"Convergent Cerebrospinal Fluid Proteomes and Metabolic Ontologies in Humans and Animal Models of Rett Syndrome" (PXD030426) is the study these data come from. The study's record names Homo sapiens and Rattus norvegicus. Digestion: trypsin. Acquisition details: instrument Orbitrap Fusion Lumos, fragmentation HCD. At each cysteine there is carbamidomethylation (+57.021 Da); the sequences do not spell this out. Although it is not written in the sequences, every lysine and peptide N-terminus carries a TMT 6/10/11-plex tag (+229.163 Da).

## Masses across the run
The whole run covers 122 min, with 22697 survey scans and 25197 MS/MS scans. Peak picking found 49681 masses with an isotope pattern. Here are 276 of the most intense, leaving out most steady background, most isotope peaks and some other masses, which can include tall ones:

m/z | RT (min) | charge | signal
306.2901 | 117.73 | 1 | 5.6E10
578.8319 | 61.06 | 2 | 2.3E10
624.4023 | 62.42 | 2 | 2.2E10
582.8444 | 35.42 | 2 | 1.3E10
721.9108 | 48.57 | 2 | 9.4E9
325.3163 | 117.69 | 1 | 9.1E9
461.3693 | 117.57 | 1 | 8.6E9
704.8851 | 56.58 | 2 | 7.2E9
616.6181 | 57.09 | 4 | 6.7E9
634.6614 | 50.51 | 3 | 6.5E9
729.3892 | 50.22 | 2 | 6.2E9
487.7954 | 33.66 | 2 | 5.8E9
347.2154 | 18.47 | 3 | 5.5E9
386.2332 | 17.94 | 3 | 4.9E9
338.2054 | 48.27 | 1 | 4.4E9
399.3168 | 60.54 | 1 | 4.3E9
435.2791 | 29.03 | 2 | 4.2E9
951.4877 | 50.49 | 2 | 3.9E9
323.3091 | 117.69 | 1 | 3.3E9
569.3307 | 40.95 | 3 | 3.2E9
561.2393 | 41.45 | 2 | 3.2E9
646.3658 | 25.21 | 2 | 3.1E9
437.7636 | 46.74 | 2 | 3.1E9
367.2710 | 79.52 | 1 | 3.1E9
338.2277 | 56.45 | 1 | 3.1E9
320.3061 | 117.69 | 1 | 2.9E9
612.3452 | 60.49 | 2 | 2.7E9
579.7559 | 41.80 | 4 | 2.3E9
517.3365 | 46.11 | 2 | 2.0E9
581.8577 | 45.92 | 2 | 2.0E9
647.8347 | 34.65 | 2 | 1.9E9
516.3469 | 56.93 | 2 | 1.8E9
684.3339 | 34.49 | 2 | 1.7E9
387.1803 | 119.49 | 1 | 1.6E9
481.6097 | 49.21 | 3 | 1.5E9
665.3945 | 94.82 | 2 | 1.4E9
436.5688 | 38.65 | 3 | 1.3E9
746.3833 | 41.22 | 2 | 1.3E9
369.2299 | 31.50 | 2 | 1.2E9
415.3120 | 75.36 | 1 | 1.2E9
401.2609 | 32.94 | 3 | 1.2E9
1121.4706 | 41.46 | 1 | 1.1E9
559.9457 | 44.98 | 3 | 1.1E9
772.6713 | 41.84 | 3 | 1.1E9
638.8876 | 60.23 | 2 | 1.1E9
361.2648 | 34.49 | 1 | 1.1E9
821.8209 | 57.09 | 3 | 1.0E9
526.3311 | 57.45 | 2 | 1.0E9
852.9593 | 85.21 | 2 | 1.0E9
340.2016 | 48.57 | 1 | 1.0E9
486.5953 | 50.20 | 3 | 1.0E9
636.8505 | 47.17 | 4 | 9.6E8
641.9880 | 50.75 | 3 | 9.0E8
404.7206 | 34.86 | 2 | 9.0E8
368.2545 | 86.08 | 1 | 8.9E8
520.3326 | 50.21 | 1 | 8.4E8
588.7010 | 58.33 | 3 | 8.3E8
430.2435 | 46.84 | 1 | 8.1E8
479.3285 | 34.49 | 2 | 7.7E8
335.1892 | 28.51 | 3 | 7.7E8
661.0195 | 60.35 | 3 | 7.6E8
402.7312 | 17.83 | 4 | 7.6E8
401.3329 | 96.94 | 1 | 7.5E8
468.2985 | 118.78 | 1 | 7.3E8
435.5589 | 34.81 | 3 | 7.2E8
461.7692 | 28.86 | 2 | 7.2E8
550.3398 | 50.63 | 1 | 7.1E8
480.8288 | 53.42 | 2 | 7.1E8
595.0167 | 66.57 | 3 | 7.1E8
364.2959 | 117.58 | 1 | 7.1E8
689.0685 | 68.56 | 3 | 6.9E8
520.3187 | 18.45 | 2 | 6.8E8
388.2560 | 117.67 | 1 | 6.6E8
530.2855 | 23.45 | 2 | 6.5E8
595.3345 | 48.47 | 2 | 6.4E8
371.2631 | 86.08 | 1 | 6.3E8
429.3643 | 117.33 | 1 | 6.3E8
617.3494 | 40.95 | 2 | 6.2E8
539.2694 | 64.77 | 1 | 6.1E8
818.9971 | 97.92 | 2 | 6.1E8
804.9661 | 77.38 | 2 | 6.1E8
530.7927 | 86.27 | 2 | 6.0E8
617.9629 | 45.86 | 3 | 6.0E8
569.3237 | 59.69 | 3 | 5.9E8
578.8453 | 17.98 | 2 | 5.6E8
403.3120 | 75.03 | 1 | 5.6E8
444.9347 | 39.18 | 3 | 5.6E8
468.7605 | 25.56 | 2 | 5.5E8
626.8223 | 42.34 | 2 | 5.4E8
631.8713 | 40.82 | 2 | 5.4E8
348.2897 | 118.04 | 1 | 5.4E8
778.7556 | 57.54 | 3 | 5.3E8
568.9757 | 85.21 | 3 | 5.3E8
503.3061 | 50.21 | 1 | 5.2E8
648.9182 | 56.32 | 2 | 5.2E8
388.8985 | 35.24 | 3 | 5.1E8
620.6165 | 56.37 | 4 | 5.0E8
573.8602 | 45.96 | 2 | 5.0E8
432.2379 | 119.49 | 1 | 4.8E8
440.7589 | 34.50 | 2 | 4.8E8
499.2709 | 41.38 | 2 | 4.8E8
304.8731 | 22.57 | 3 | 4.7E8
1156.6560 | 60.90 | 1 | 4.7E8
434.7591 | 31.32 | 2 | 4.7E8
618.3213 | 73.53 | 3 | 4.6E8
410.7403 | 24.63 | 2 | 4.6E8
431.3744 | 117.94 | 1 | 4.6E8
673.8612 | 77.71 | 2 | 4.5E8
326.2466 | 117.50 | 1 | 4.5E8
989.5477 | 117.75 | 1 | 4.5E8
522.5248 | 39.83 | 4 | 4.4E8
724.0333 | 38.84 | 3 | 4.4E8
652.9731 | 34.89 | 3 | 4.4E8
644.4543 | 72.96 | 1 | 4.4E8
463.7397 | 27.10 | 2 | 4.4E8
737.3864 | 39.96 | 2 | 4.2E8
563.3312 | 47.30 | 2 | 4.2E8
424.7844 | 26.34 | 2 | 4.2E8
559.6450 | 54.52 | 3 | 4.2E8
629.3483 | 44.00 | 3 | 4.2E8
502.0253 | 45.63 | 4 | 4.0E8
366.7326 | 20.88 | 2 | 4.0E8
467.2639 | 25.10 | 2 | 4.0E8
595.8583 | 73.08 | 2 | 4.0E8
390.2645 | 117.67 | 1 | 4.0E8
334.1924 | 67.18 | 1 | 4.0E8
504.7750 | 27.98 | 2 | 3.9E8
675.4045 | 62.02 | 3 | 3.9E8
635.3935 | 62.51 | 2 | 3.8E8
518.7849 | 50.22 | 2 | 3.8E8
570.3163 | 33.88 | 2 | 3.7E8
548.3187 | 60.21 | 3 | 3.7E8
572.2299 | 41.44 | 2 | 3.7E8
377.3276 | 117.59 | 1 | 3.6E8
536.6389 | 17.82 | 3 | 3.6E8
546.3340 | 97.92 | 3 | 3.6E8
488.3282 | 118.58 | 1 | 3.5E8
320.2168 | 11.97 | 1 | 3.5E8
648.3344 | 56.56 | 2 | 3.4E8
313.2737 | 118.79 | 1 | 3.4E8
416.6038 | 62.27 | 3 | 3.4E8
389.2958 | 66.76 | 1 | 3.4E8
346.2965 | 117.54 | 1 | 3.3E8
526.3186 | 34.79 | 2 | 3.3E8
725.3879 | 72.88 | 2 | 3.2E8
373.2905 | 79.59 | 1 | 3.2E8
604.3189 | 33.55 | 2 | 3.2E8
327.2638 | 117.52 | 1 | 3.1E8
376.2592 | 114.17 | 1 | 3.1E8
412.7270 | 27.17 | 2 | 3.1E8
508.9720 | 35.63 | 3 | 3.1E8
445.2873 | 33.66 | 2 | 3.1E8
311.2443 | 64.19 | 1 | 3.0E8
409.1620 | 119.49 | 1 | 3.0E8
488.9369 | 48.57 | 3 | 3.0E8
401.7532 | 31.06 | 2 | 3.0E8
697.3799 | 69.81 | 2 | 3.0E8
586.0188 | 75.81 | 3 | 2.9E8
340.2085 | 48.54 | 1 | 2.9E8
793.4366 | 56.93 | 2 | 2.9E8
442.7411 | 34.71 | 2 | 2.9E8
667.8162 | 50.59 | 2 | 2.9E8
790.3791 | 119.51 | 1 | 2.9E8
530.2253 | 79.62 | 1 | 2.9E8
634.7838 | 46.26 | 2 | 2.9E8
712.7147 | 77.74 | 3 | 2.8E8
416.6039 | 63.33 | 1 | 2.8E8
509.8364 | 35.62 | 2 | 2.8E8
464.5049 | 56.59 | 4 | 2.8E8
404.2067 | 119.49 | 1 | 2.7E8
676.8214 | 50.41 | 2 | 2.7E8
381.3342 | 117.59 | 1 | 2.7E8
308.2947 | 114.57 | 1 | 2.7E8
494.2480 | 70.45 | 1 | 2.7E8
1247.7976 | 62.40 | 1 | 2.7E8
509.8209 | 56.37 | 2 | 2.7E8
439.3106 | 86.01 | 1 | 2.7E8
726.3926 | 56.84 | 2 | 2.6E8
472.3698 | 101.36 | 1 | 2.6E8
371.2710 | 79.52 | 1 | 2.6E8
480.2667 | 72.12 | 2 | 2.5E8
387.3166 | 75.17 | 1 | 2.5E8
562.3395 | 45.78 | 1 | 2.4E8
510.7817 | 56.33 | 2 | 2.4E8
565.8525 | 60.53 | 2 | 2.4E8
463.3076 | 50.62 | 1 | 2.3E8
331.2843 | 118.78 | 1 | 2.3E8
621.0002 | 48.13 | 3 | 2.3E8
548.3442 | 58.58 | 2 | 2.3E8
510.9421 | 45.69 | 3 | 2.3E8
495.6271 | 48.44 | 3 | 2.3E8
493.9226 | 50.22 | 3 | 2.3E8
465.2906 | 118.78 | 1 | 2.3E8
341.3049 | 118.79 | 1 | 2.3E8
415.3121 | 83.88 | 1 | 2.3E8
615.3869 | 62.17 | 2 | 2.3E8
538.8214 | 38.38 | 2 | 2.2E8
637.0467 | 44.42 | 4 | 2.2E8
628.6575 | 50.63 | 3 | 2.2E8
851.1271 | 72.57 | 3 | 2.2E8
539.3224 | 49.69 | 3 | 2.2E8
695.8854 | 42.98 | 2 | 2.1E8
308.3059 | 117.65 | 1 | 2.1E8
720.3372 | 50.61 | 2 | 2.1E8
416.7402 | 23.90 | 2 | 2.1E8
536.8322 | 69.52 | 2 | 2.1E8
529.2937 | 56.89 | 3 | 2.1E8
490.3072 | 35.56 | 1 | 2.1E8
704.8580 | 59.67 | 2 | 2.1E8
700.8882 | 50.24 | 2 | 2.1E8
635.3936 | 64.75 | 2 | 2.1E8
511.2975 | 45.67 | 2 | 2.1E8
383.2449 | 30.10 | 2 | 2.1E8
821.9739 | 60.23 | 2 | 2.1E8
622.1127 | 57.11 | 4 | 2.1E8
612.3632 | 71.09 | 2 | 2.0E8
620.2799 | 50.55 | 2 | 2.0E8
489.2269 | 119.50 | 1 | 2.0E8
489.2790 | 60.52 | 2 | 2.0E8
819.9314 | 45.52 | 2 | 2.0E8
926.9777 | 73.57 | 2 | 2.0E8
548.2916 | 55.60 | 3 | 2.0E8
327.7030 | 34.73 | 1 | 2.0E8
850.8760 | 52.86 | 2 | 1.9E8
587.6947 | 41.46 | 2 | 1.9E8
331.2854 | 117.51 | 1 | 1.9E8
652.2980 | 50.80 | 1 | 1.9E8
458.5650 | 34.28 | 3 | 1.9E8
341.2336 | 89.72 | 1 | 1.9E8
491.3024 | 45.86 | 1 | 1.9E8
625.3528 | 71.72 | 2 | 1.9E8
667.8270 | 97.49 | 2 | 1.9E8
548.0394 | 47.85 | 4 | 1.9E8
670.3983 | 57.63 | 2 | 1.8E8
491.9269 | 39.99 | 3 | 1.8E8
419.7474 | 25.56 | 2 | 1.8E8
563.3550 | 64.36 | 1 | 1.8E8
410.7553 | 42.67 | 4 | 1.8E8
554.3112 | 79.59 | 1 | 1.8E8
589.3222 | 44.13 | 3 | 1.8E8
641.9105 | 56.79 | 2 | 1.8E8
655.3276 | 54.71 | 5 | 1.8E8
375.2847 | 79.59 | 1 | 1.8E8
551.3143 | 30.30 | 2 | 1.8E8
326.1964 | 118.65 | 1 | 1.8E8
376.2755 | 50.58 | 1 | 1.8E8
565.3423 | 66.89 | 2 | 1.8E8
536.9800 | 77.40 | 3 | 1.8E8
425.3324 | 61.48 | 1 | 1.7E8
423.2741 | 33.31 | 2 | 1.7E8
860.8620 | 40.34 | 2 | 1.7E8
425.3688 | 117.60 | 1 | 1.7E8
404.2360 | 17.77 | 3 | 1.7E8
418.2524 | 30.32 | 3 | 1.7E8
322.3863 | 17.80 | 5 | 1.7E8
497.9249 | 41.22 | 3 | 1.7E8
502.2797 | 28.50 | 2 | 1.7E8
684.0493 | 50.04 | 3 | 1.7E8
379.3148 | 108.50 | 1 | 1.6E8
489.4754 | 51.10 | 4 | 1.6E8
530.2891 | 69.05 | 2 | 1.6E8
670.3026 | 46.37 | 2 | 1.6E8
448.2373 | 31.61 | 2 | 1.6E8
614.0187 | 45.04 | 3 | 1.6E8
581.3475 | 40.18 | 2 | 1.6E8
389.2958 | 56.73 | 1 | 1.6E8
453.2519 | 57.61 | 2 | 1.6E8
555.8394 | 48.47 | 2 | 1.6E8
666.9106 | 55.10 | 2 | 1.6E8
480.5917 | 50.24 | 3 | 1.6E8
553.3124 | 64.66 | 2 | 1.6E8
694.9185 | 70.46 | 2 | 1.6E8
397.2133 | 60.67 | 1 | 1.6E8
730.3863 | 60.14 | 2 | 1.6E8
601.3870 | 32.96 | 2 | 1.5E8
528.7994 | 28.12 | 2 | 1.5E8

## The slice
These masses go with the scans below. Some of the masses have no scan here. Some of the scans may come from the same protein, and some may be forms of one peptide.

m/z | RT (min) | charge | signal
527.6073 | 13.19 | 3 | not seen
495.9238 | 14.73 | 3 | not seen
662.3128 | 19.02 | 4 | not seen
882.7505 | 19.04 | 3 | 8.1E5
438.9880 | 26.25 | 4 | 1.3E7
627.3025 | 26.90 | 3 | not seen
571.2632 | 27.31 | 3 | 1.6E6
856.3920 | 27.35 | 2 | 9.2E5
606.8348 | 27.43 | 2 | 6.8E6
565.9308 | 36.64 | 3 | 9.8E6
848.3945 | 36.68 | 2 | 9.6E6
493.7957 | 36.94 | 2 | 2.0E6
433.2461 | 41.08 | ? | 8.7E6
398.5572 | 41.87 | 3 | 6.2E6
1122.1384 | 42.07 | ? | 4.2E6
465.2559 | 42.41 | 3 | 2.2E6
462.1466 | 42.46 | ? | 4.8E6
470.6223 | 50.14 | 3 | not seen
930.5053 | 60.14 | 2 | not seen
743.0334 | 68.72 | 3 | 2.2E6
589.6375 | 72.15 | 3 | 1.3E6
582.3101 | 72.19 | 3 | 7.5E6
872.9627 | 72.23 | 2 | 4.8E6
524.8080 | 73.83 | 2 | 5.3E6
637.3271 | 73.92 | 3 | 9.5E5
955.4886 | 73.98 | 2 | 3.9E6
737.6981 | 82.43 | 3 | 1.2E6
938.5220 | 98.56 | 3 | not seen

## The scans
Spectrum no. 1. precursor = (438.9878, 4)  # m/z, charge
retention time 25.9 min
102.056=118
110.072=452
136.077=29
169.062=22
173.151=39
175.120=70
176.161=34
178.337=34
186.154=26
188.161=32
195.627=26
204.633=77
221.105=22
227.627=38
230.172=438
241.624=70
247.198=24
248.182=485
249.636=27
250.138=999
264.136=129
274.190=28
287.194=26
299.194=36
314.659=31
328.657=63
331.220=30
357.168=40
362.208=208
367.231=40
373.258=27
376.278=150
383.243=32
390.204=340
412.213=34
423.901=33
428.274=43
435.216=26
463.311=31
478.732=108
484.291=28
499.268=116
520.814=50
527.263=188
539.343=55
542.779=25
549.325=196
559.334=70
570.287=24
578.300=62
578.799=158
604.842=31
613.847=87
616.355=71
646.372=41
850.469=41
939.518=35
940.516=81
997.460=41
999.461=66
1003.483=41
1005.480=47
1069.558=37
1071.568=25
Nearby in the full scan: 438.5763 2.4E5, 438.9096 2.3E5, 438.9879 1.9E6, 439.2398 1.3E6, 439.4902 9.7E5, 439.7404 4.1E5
Likeliest peptide: unknown

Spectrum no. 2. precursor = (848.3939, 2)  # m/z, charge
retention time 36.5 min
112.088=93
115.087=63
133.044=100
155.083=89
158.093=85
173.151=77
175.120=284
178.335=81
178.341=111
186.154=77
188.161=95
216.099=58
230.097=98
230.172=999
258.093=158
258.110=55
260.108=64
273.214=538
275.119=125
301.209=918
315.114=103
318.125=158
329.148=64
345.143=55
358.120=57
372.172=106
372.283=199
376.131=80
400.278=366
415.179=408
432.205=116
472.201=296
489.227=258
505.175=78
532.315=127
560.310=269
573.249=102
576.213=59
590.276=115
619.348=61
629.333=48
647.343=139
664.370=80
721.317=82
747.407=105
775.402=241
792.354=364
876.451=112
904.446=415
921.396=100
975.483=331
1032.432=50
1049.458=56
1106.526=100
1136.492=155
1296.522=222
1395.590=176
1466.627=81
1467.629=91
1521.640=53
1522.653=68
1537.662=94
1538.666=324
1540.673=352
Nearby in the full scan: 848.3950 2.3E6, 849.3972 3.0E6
Likeliest peptide: AVCSQEAMTGPCR, 0.99
Annotated peaks:
mz,ion
112.088,imm(R-NH3)
133.044,imm(C(cam))
155.083,internal GP
158.093,y1-NH3
175.120,y1
216.099,internal SQ
230.097,internal PC-CO
230.172,cleaved tag
258.093,internal PC
258.110,internal QE
260.108,internal VC
273.214,a1
301.209,b1
315.114,internal GPC
318.125,y2-NH3
329.148,internal QEA
345.143,internal SQE
358.120,internal CSQ-H2O
372.283,a2
376.131,internal CSQ
400.278,b2
415.179,y3-NH3
432.205,y3
472.201,y4-NH3
489.227,y4
505.175,internal CSQE
532.315,a3
560.310,b3
573.249,y5-NH3
590.276,y5
619.348,a4
629.333,b4-H2O
647.343,b4
721.317,y6
747.407,a5
775.402,b5
792.354,y7
876.451,a6
904.446,b6
921.396,y8
975.483,b7
1032.432,y9-NH3
1049.458,y9
1106.526,b8
1136.492,y10
1296.522,y11
1395.590,y12

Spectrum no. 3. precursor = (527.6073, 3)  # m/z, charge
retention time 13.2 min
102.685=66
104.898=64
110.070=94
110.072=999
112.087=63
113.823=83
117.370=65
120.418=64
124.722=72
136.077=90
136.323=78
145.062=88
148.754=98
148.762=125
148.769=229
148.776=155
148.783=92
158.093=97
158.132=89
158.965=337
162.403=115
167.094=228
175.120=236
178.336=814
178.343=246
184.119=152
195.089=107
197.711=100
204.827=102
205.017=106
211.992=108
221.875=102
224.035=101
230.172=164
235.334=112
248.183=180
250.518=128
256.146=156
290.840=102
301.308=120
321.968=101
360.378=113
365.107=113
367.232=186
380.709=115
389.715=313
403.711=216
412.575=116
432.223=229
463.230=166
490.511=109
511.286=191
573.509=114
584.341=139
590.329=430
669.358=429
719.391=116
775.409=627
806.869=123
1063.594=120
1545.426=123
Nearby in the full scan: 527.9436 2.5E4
Likeliest peptide: HSGTGHGQASSAVR, 0.99
Annotated peaks:
mz,ion
110.072,imm(H)
112.087,imm(R-NH3)
158.093,y1-NH3
175.120,y1
184.119,b1 2+
230.172,cleaved tag
256.146,b3 2+
367.232,b1
403.711,b6 2+
432.223,b7 2+
511.286,b3
590.329,y6
669.358,b5
775.409,y8

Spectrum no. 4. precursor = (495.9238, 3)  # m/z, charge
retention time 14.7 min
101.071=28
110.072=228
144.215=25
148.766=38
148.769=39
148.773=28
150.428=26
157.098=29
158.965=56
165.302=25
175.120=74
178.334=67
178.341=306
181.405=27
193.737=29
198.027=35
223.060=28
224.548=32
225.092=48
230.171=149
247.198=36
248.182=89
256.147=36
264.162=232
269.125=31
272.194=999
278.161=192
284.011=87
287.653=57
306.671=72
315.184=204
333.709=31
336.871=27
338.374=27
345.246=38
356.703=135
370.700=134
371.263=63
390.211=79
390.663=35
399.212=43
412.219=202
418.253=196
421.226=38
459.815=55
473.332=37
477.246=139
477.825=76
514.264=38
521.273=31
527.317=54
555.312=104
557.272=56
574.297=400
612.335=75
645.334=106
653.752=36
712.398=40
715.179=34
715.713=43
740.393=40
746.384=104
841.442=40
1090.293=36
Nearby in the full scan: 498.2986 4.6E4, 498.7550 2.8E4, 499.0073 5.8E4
Likeliest peptide: STHGQTAPSTGGR, 0.99
Annotated peaks:
mz,ion
101.071,imm(Q)
110.072,imm(H)
175.120,y1
230.171,cleaved tag
278.161,b3 2+
287.653,y6 2+
306.671,b4 2+
370.700,b5 2+
390.211,y4
412.219,b6-H2O 2+
418.253,b2
421.226,b6 2+
477.246,y5
527.317,a3
555.312,b3
557.272,y6-NH3
574.297,y6
612.335,b4
645.334,y7
712.398,a5
740.393,b5
746.384,y8
841.442,b6

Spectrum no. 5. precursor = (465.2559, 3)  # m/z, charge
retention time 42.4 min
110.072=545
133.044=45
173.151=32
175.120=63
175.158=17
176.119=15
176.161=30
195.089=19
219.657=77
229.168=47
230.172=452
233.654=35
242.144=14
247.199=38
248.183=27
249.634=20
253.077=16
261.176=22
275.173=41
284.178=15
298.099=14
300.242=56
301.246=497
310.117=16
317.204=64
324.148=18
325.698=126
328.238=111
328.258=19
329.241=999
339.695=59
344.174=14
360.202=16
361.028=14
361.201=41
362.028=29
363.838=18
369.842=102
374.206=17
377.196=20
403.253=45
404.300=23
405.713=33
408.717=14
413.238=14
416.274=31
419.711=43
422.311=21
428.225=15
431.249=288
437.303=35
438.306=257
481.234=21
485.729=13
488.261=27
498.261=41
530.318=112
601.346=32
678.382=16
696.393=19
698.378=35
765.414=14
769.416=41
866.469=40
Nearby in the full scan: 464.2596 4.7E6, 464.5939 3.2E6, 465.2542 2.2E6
Likeliest peptide: SNPPASIHWR, 0.99
Annotated peaks:
mz,ion
110.072,imm(H)
175.120,y1
230.172,cleaved tag
249.634,y3 2+
317.204,b1
344.174,y2-NH3
361.201,y2
403.253,a2
413.238,b2-H2O
431.249,b2
481.234,y3-NH3
498.261,y3
678.382,b5-H2O
696.393,b5
698.378,y5
765.414,b6-H2O
769.416,y6
866.469,y7
Likely interfering peptide: SVNPYLQGQR, charge 3, m/z 464.26; its peaks: y3 360.202, b2 416.274, y4 488.261, b3 530.318, y5 601.346

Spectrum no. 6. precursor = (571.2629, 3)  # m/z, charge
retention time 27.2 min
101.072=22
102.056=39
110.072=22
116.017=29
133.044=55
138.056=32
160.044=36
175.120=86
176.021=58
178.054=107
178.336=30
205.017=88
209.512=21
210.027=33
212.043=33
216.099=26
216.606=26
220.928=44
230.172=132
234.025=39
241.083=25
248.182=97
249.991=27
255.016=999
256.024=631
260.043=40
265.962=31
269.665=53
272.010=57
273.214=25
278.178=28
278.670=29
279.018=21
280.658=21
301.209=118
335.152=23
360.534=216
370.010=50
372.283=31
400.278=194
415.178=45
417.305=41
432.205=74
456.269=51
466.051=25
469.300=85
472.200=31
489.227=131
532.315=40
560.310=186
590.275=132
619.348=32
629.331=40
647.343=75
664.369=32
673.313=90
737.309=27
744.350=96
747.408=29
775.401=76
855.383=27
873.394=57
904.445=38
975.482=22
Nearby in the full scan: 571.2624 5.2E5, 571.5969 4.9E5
Relative to scan 2, this peptide measures about 15.99 Da heavier. Recurring here: that scan's b4, b5, b6, b7, y1, y3, y4 and y5. Shifted by that mass: that scan's y6 to 737.309.
Likeliest peptide: AVCSQEAM[Oxidation]TGPCR, 0.99
Annotated peaks:
mz,ion
101.072,imm(Q)
102.056,imm(E)
133.044,imm(C(cam))
175.120,y1
216.606,y3 2+
230.172,cleaved tag
273.214,a1
301.209,b1
335.152,y2
372.283,a2
400.278,b2
415.178,y3-NH3
432.205,y3
472.200,y4-NH3
489.227,y4
532.315,a3
560.310,b3
590.275,y5
619.348,a4
629.331,b4-H2O
647.343,b4
673.313,y6-CH4SO
737.309,y6
744.350,y7-CH4SO
747.408,a5
775.401,b5
873.394,y8-CH4SO
904.445,b6
975.482,b7

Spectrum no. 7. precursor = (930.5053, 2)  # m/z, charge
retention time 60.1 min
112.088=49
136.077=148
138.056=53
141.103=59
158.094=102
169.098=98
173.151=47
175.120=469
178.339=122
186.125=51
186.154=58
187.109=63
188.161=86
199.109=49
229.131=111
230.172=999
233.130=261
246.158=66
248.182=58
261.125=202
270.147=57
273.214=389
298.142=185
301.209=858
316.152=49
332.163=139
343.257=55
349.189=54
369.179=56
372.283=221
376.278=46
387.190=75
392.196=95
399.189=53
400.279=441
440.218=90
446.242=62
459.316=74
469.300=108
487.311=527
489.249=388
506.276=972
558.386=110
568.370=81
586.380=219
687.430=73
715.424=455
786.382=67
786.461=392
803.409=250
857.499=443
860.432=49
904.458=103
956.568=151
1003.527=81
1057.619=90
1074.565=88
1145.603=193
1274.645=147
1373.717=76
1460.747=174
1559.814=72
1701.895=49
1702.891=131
Likeliest peptide: AVSVEAAVTPAEPYAR, 0.99
Annotated peaks:
mz,ion
112.088,imm(R-NH3)
136.077,imm(Y)
141.103,internal PA-CO
158.094,y1-NH3
169.098,internal PA
175.120,y1
187.109,internal VS
199.109,internal TP
229.131,y2-NH3
230.172,cleaved tag
233.130,internal PY-CO
246.158,y2
261.125,internal PY
270.147,internal TPA
273.214,a1
298.142,internal PAE
301.209,b1
316.152,internal SVE
332.163,internal PYA
372.283,a2
387.190,internal SVEA
392.196,y3-NH3
399.189,internal TPAE
400.279,b2
459.316,a3
469.300,b3-H2O
487.311,b3
489.249,y4-NH3
506.276,y4
558.386,a4
568.370,b4-H2O
586.380,b4
687.430,a5
715.424,b5
786.382,y7-NH3
786.461,b6
803.409,y7
857.499,b7
904.458,y8
956.568,b8
1003.527,y9
1057.619,b9
1074.565,y10
1145.603,y11
1274.645,y12
1373.717,y13
1460.747,y14
1559.814,y15

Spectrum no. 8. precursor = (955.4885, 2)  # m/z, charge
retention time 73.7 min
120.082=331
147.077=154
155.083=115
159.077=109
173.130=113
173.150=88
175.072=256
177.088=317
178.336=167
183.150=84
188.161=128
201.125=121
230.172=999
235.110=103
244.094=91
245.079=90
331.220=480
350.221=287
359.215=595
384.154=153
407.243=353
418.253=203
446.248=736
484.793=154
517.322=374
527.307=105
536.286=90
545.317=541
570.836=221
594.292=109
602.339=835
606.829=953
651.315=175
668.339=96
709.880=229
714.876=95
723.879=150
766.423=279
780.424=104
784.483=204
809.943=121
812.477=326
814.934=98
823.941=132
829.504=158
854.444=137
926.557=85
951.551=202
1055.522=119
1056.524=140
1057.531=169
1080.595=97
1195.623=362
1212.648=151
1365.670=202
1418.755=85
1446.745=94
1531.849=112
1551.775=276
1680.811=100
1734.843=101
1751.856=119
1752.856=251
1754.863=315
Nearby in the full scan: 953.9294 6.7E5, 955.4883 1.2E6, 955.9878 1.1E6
Likeliest peptide: ESVGPLREDFSLSSSA, 0.99
Annotated peaks:
mz,ion
120.082,imm(F)
147.077,internal SS-CO
155.083,internal GP
159.077,y2-H2O
173.130,internal SL-CO
175.072,internal SS
177.088,y2
201.125,internal SL
230.172,cleaved tag
235.110,internal FS
245.079,internal ED
331.220,a1
359.215,b1
418.253,a2
446.248,b2
517.322,a3
527.307,b3-H2O
545.317,b3
602.339,b4
606.829,b9 2+
714.876,b11-H2O 2+
723.879,b11 2+
780.424,b12 2+
784.483,a6
812.477,b6
814.934,b13-H2O 2+
823.941,b13 2+
951.551,b7-NH3
1080.595,b8-NH3
1195.623,b9-NH3
1212.648,b9
1365.670,y13
1418.755,a11
1446.745,b11
1551.775,y15

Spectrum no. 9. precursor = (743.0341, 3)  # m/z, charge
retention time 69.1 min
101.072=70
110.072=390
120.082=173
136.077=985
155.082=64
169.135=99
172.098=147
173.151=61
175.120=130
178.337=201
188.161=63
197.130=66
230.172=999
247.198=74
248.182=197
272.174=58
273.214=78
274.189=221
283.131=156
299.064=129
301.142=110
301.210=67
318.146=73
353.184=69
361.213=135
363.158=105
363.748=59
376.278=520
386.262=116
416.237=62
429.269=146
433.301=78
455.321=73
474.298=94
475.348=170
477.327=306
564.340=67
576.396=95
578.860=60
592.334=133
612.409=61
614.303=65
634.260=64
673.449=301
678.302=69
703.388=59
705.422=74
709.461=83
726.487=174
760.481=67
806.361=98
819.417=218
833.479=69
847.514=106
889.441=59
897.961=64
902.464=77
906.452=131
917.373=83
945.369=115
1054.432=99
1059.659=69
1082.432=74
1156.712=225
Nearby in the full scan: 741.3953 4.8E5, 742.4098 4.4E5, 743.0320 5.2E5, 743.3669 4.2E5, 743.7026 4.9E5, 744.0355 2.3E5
Likeliest peptide: ADM[Oxidation]DQFTASISETPVDVR, 0.90
Annotated peaks:
mz,ion
101.072,imm(Q)
120.082,imm(F)
175.120,y1
230.172,cleaved tag
273.214,a1
274.189,y2
301.210,b1
416.237,b2
614.303,b4-CH4SO
678.302,b4
806.361,b5
902.464,y8

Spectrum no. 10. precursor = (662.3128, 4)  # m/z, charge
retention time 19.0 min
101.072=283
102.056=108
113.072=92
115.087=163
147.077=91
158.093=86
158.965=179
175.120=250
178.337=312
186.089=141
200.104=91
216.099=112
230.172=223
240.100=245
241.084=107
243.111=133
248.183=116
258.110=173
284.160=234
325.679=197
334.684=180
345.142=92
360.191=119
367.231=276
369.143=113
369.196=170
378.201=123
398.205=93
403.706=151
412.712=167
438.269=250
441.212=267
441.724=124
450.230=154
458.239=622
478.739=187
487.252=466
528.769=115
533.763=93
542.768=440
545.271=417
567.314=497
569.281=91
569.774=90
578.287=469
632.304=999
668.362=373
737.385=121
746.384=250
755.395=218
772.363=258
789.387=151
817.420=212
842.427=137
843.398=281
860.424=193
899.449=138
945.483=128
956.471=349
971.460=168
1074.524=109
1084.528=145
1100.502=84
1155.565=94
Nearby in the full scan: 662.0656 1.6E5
Likeliest peptide: HAETSSGGQAASSQEQ[Deamidated]ARSSPGER as its M+1 isotope, 0.85 / anything else, 0.15
Annotated peaks:
mz,ion
101.072,imm(Q)
102.056,imm(E)
158.093,y1-NH3
175.120,y1
186.089,internal GQ
200.104,internal QA
216.099,internal SQ
230.172,cleaved tag
240.100,internal QE-H2O
243.111,internal GGQ
258.110,internal QE
284.160,b3 2+
325.679,b4-H2O 2+
334.684,b4 2+
345.142,internal SQE
367.231,b1
369.196,b5-H2O 2+
378.201,b5 2+
412.712,b6-H2O 2+
438.269,b2
441.212,y4-NH3
450.230,b7 2+
458.239,y4
478.739,b8 2+
533.763,b9-H2O 2+
542.768,b9 2+
545.271,y5
567.314,b3
569.281,b10-H2O 2+
569.774,b10-NH3 2+
578.287,b10 2+
632.304,y6
668.362,b4
737.385,b5-H2O
755.395,b5
772.363,y15-H2O 2+
842.427,b6
899.449,b7
956.471,b8
971.460,y9-NH3
1084.528,b9
1100.502,y10-NH3
1155.565,b10

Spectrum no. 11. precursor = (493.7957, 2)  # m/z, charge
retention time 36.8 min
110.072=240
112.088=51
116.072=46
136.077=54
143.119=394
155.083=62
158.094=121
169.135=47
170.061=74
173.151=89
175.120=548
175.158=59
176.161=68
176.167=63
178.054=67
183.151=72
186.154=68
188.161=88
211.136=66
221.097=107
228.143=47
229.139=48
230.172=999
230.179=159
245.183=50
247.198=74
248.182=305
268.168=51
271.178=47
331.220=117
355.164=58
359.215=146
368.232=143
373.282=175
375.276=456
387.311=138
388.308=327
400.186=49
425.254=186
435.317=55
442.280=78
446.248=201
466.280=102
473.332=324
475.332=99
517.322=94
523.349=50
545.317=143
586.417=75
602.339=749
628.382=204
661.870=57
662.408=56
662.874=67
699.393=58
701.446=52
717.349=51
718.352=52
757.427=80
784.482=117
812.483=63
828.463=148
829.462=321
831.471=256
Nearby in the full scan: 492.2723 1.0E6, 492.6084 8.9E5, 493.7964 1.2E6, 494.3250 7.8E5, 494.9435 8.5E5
Relative to scan 8, the neutral mass is about 923.39 Da lighter. The peaks in common include that scan's b1, b2, b3, b4 and b6. Moved by the same mass: scan 8's y13 to 442.280 (y4 here), y15 to 628.382 (y6 here).
Likeliest peptide: ESVGPLR, 0.98
Annotated peaks:
mz,ion
112.088,imm(R-NH3)
158.094,y1-NH3
175.120,y1
230.172,cleaved tag
268.168,internal GPL
271.178,y5 2+
331.220,a1
359.215,b1
368.232,y3-NH3
425.254,y4-NH3
442.280,y4
446.248,b2
517.322,a3
545.317,b3
602.339,b4
628.382,y6
699.393,b5
784.482,a6
812.483,b6

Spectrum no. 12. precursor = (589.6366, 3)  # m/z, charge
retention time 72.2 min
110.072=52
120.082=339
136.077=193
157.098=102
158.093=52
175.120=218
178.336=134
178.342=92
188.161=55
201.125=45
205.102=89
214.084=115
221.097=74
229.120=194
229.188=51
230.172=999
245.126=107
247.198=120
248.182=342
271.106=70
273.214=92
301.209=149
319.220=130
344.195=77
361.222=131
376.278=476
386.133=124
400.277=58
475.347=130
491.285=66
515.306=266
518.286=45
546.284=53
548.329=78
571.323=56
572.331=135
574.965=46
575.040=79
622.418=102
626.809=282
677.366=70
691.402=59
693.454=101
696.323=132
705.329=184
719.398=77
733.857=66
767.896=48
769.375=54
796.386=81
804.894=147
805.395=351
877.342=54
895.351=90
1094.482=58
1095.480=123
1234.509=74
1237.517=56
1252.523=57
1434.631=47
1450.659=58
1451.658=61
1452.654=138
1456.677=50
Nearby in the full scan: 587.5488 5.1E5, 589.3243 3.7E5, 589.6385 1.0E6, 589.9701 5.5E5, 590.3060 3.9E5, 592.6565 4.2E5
Likeliest peptide: AVDGFTFTEGDK with a sodium ion in place of a proton (+21.982 Da) (unlocalised), 0.90
Annotated peaks:
mz,ion
120.082,imm(F)
230.172,cleaved tag
273.214,a1
301.209,b1
376.278,y1
400.277,b2
515.306,b3
548.329,y3
572.331,b4
626.809,y9 2+
691.402,a5
719.398,b5
733.857,y11 2+

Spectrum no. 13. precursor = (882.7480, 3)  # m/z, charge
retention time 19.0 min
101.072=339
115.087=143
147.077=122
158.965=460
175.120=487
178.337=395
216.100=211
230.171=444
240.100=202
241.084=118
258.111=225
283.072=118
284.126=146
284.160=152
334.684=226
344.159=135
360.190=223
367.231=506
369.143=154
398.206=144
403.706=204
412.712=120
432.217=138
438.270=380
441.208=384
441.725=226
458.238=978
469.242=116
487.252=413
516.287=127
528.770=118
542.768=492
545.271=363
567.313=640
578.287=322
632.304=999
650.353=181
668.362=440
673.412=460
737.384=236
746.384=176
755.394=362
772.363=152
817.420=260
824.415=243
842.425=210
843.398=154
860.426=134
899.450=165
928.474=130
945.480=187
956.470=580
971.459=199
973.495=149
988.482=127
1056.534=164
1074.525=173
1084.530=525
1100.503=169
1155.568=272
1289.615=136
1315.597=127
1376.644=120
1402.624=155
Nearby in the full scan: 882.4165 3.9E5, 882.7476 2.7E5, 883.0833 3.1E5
Likeliest peptide: HAETSSGGQAASSQEQ[Deamidated]ARSSPGER as its M+1 isotope, 0.90
Annotated peaks:
mz,ion
101.072,imm(Q)
175.120,y1
216.100,internal SQ
230.171,cleaved tag
240.100,internal QE-H2O
258.111,internal QE
284.126,internal PGE
284.160,b3 2+
334.684,b4 2+
344.159,y3-NH3
367.231,b1
412.712,b6-H2O 2+
438.270,b2
441.208,y4-NH3
458.238,y4
542.768,b9 2+
545.271,y5
567.313,b3
578.287,b10 2+
632.304,y6
650.353,b4-H2O
668.362,b4
737.384,b5-H2O
755.394,b5
772.363,y15-H2O 2+
824.415,b6-H2O
842.425,b6
899.450,b7
928.474,a8
956.470,b8
971.459,y9-NH3
988.482,y9
1056.534,a9
1084.530,b9
1100.503,y10-NH3
1155.568,b10
1315.597,y12-NH3
1402.624,y13-NH3

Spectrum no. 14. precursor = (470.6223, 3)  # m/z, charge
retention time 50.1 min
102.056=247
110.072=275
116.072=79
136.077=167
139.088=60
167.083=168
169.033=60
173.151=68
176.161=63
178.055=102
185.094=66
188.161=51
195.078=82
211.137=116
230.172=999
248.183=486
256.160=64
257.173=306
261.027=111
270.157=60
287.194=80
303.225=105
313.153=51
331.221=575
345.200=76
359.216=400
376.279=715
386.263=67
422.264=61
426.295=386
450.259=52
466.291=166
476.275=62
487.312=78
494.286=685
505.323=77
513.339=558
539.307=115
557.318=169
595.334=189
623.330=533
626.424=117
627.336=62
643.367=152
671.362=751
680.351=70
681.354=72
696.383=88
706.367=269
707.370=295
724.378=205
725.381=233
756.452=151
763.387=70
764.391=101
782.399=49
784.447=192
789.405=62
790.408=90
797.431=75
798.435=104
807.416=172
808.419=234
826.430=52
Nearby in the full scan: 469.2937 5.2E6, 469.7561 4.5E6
Likeliest peptide: EPTNLLHK, 0.99
Annotated peaks:
mz,ion
102.056,imm(E)
110.072,imm(H)
230.172,cleaved tag
257.173,y2 2+
313.153,internal PTN
331.221,a1
359.216,b1
376.279,y1
513.339,y2
539.307,b3-H2O
557.318,b3
626.424,y3
643.367,a4
671.362,b4
756.452,a5
784.447,b5

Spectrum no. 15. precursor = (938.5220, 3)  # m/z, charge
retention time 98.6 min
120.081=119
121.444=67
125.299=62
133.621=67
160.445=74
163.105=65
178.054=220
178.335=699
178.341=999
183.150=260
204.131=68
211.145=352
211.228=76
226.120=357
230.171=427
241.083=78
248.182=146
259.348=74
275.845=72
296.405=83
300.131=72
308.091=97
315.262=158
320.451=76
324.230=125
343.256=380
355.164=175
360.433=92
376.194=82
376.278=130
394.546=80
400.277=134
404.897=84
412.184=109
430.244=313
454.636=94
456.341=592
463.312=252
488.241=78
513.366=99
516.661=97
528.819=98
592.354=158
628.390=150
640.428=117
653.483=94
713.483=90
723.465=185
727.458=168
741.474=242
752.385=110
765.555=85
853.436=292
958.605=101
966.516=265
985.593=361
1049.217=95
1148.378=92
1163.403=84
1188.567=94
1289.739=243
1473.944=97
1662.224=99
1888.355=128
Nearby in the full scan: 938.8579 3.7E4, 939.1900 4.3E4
Likeliest peptide: IIPSTPFPQEGQPLILTCESK, 0.99
Annotated peaks:
mz,ion
120.081,imm(F)
230.171,cleaved tag
315.262,a1
324.230,internal PLI
343.256,b1
355.164,internal PQE
376.278,y1
412.184,internal PQEG
456.341,b2
463.312,y2
592.354,y3
640.428,b4
713.483,a5
723.465,b5-H2O
741.474,b5
752.385,y4
853.436,y5
966.516,y6
985.593,b7
1289.739,y9

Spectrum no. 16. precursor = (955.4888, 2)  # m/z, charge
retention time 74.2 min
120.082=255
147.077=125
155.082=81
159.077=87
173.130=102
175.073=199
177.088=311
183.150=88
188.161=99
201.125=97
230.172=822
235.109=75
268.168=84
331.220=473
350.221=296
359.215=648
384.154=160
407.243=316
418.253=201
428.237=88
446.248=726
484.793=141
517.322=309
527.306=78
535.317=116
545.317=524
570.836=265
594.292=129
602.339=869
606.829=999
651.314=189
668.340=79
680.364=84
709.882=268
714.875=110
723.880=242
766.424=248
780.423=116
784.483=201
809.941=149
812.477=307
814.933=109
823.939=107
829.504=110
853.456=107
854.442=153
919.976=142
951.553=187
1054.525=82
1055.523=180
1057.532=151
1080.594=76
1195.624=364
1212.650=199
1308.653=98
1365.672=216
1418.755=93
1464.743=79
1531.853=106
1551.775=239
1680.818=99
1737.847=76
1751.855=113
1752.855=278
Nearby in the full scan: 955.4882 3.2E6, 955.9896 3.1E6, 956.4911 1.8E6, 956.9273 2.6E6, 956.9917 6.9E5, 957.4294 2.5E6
The same precursor as scan 8 and at about the same time. Recurring here: that scan's b9, b9 2+, b11 2+, b12 2+, b13 2+, y2, y13 and y15.
Likeliest peptide: ESVGPLREDFSLSSSA, 0.99
Annotated peaks:
mz,ion
120.082,imm(F)
147.077,internal SS-CO
155.082,internal GP
159.077,y2-H2O
173.130,internal SL-CO
175.073,internal SS
177.088,y2
201.125,internal SL
230.172,cleaved tag
235.109,internal FS
268.168,internal GPL
331.220,a1
359.215,b1
418.253,a2
428.237,b2-H2O
446.248,b2
517.322,a3
527.306,b3-H2O
545.317,b3
602.339,b4
606.829,b9 2+
680.364,b10 2+
714.875,b11-H2O 2+
723.880,b11 2+
780.423,b12 2+
784.483,a6
812.477,b6
814.933,b13-H2O 2+
823.939,b13 2+
951.553,b7-NH3
1080.594,b8-NH3
1195.624,b9-NH3
1212.650,b9
1308.653,y12
1365.672,y13
1464.743,y14
1551.775,y15

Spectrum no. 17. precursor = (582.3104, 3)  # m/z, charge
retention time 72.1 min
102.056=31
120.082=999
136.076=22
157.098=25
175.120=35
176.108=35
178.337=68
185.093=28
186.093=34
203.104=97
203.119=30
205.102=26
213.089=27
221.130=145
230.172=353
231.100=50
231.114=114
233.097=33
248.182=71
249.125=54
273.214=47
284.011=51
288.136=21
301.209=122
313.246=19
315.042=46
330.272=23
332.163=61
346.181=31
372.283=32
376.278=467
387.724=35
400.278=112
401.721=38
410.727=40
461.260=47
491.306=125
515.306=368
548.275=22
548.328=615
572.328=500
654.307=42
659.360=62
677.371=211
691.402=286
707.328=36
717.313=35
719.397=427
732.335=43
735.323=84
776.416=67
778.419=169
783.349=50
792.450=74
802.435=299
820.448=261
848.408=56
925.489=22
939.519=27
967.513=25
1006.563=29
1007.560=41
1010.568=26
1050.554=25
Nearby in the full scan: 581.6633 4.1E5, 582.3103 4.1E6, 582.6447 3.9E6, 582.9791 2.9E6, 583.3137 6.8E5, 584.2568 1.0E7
Compared with scan 12, the neutral mass is about 21.98 Da lighter. Shared peaks include scan 12's b1, b2, b3, b4, b5, y1 and y3.
Likeliest peptide: AVDGFTFTEGDK, 0.99
Annotated peaks:
mz,ion
102.056,imm(E)
120.082,imm(F)
203.104,internal TE-CO
213.089,internal TE-H2O
221.130,internal FT-CO
230.172,cleaved tag
231.100,internal TE
231.114,internal FT-H2O
249.125,internal FT
273.214,a1
301.209,b1
372.283,a2
376.278,y1
400.278,b2
491.306,y2
515.306,b3
548.328,y3
572.328,b4
659.360,y4-H2O
677.371,y4
691.402,a5
719.397,b5
778.419,y5
792.450,a6
802.435,b6-H2O
820.448,b6
925.489,y6
939.519,a7
967.513,b7
1050.554,b8-H2O

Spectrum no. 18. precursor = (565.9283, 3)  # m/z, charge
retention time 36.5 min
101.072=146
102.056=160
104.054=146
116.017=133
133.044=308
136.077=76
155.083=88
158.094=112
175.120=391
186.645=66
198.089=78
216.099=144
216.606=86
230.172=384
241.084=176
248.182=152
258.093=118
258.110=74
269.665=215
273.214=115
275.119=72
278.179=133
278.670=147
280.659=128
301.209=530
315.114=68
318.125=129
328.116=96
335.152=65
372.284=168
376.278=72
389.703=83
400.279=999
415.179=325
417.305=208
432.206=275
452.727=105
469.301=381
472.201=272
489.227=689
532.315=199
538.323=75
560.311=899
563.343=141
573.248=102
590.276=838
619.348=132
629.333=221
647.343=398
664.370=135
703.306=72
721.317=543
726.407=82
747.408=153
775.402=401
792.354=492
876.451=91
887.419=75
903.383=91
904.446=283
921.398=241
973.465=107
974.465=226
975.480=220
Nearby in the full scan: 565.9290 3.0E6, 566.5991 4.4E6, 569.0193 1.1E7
Same neutral mass as scan 2, in a different charge state and at about the same time. The peaks in common include that scan's b7, y1, y3, y4, y5, y6, y7 and y8.
Likeliest peptide: AVCSQEAMTGPCR, 0.90
Annotated peaks:
mz,ion
101.072,imm(Q)
102.056,imm(E)
104.054,imm(M)
133.044,imm(C(cam))
155.083,internal GP
158.094,y1-NH3
175.120,y1
198.089,internal SQ-H2O
216.099,internal SQ
216.606,y3 2+
230.172,cleaved tag
258.093,internal PC
258.110,internal QE
273.214,a1
301.209,b1
315.114,internal GPC
318.125,y2-NH3
335.152,y2
372.284,a2
400.279,b2
415.179,y3-NH3
432.206,y3
472.201,y4-NH3
489.227,y4
532.315,a3
560.311,b3
573.248,y5-NH3
590.276,y5
619.348,a4
629.333,b4-H2O
647.343,b4
703.306,y6-H2O
721.317,y6
747.408,a5
775.402,b5
792.354,y7
876.451,a6
887.419,b6-NH3
903.383,y8-H2O
904.446,b6
921.398,y8
975.480,b7

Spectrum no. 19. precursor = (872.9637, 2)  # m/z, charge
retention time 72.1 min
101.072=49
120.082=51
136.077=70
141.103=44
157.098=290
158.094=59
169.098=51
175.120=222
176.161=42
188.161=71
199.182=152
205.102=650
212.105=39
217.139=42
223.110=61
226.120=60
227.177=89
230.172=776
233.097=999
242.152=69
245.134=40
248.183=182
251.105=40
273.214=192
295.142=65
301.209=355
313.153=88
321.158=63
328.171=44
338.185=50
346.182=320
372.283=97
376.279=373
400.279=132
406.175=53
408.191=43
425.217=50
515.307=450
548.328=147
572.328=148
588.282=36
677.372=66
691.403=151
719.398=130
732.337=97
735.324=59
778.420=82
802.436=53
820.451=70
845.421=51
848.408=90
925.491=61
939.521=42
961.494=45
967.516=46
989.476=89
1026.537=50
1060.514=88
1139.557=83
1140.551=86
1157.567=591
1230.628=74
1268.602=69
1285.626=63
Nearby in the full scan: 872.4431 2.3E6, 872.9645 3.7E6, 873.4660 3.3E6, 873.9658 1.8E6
The same neutral mass as scan 17, in a different charge state and at about the same time. Recurring here: scan 17's b5, b6, b7, y1, y3, y4, y5 and y6.
Likeliest peptide: AVDGFTFTEGDK, 0.99
Annotated peaks:
mz,ion
120.082,imm(F)
230.172,cleaved tag
273.214,a1
301.209,b1
372.283,a2
376.279,y1
400.279,b2
515.307,b3
548.328,y3
572.328,b4
677.372,y4
691.403,a5
719.398,b5
778.420,y5
802.436,b6-H2O
820.451,b6
925.491,y6
939.521,a7
967.516,b7
1026.537,y7
1230.628,y9

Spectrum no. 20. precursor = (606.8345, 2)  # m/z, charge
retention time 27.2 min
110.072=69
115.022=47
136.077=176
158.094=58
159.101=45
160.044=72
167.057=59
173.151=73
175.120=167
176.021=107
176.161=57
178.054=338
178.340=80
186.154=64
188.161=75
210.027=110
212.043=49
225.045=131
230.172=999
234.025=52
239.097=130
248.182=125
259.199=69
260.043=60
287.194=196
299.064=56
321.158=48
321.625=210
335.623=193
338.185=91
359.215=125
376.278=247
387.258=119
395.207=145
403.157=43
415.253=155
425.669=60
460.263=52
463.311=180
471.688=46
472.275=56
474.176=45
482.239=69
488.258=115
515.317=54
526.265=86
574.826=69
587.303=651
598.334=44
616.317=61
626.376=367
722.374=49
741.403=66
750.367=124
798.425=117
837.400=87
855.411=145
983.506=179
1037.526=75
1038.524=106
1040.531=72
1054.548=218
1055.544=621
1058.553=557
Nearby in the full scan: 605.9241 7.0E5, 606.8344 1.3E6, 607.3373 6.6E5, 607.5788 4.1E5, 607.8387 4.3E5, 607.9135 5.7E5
Likeliest peptide: GQGDYSK, 0.99
Annotated peaks:
mz,ion
136.077,imm(Y)
230.172,cleaved tag
259.199,a1
287.194,b1
376.278,y1
387.258,a2
415.253,b2
463.311,y2
472.275,b3
587.303,b4
626.376,y3
722.374,a5
741.403,y4
750.367,b5
798.425,y5
837.400,b6

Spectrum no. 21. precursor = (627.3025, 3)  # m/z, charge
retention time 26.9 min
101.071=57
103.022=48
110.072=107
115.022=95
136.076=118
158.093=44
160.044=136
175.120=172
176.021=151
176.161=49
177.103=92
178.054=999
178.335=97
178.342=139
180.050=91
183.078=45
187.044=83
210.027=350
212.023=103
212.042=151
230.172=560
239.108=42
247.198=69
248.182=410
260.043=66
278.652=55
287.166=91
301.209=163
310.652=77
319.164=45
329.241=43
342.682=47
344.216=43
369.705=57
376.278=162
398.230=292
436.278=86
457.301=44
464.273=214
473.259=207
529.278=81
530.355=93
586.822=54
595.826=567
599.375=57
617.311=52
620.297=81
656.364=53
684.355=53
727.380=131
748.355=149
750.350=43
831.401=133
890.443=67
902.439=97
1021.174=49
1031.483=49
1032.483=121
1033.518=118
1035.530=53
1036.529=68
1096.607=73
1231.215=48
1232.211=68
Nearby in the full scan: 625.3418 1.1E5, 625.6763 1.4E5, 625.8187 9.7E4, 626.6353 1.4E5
Likeliest peptide: GGEM[Oxidation]QVEAGGTSPAGER as its M+2 isotope, 0.90
Annotated peaks:
mz,ion
101.071,imm(Q)
158.093,y1-NH3
175.120,y1
230.172,cleaved tag
344.216,b2
473.259,b3
529.278,y5
620.297,b4
684.355,b5-CH4SO
748.355,b5
831.401,y9
902.439,y10
1031.483,y11
1032.483,y11 isotope

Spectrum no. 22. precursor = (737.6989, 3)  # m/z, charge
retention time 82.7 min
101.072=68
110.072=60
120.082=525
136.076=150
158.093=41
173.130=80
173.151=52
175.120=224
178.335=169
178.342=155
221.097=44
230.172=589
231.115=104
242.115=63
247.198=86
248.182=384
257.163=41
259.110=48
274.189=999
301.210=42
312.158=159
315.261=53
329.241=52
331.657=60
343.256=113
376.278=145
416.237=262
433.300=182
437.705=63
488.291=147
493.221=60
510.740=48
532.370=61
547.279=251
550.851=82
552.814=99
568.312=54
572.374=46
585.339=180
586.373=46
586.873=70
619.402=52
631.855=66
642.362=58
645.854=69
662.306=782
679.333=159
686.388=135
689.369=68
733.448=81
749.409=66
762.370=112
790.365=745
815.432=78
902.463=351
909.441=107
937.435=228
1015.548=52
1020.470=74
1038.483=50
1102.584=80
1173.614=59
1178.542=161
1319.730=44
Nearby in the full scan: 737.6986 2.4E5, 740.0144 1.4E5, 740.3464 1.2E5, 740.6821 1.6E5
Relative to scan 9, this peptide measures about 16.01 Da lighter. Recurring here: that scan's b1, b2, y1, y2 and y8. Shifted by that mass: that scan's b4 to 662.306, b5 to 790.365.
Likeliest peptide: ADMDQFTASISETPVDVR, 0.99
Annotated peaks:
mz,ion
101.072,imm(Q)
120.082,imm(F)
158.093,y1-NH3
175.120,y1
230.172,cleaved tag
257.163,y2-NH3
274.189,y2
301.210,b1
312.158,internal PVD
416.237,b2
488.291,y4
547.279,b3
568.312,y5-NH3
585.339,y5
662.306,b4
686.388,y6
762.370,a5
790.365,b5
815.432,y7
902.463,y8
909.441,a6
937.435,b6
1015.548,y9
1020.470,b7-H2O
1038.483,b7
1102.584,y10
1173.614,y11
1178.542,b9-H2O

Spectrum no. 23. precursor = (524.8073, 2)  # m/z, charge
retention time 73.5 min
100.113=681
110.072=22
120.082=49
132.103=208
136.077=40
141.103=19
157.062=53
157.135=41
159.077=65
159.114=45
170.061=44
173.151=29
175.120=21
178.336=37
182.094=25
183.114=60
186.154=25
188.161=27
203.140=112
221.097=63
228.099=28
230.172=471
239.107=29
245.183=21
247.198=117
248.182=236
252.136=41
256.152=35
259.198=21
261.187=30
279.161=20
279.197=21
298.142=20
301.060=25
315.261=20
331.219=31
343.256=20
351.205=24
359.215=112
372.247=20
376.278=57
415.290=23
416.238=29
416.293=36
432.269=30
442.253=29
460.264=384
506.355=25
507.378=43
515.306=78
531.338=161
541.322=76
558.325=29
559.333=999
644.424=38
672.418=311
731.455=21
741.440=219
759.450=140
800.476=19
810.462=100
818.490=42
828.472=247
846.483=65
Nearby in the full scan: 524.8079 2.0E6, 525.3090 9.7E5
Likeliest peptide: ETVLSSAL, 0.99
Annotated peaks:
mz,ion
132.103,y1
159.077,internal SA
203.140,y2
230.172,cleaved tag
331.219,a1
359.215,b1
432.269,a2
442.253,b2-H2O
460.264,b2
531.338,a3
541.322,b3-H2O
559.333,b3
644.424,a4
672.418,b4
731.455,a5
741.440,b5-H2O
759.450,b5
818.490,a6
828.472,b6-H2O
846.483,b6

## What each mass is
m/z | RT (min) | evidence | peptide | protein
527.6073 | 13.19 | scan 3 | HSGTGHGQASSAVR | FLG
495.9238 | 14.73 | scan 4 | STHGQTAPSTGGR | FLG
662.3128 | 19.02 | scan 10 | HAETSSGGQAASSQEQ[Deamidated]ARSSPGER as its M+1 isotope | FLG
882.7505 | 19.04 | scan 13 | HAETSSGGQAASSQEQ[Deamidated]ARSSPGER as its M+1 isotope | FLG
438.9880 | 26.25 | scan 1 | unknown | -
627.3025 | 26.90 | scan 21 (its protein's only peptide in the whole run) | GGEM[Oxidation]QVEAGGTSPAGER as its M+2 isotope | SORCS3 (rests on one peptide)
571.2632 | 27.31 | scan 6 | AVCSQEAM[Oxidation]TGPCR | APLP2
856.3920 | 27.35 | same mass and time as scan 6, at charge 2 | AVCSQEAM[Oxidation]TGPCR | APLP2
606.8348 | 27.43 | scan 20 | GQGDYSK | NCAM2
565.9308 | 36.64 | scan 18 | AVCSQEAMTGPCR | APLP2
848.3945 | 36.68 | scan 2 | AVCSQEAMTGPCR | APLP2
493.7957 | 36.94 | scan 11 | ESVGPLR | APLP2
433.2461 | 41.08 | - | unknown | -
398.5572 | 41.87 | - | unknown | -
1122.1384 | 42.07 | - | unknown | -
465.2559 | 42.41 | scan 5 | SNPPASIHWR | NCAM2
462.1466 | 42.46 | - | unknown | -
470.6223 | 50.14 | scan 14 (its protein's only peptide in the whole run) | EPTNLLHK | ECM2 (rests on one peptide)
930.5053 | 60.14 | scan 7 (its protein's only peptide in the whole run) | AVSVEAAVTPAEPYAR | TMEM132A (rests on one peptide)
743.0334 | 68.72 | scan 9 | ADM[Oxidation]DQFTASISETPVDVR | APLP2
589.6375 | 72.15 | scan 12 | AVDGFTFTEGDK with a sodium ion in place of a proton (+21.982 Da) (unlocalised) | NCAM2
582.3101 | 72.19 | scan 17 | AVDGFTFTEGDK | NCAM2
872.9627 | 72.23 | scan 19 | AVDGFTFTEGDK | NCAM2
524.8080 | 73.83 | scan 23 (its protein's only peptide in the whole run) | ETVLSSAL | COLEC12 (rests on one peptide)
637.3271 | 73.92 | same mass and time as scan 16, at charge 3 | ESVGPLREDFSLSSSA | APLP2
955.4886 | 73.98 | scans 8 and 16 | ESVGPLREDFSLSSSA | APLP2
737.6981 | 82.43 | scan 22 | ADMDQFTASISETPVDVR | APLP2
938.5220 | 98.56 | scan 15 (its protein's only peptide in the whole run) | IIPSTPFPQEGQPLILTCESK | CADM2 (rests on one peptide)

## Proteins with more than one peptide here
- Scans 2, 6, 8, 9, 11, 16, 18 and 22: 4 peptides of Amyloid beta precursor like protein 2 (APLP2, Q06481, Homo sapiens). These scans cover residues 308-320, 570-587 and 679-694 of its 763 residues.
- Scans 3, 4, 10 and 13: 3 peptides of Filaggrin (FLG, P20930, Homo sapiens). These scans cover residues 722-735, 1453-1465 and 1657-1680 of its 4061 residues.
- Scans 5, 12, 17, 19 and 20: 3 peptides of Neural cell adhesion molecule 2 (NCAM2, O15394, Homo sapiens). These scans cover residues 337-348, 426-435 and 576-582 of its 837 residues.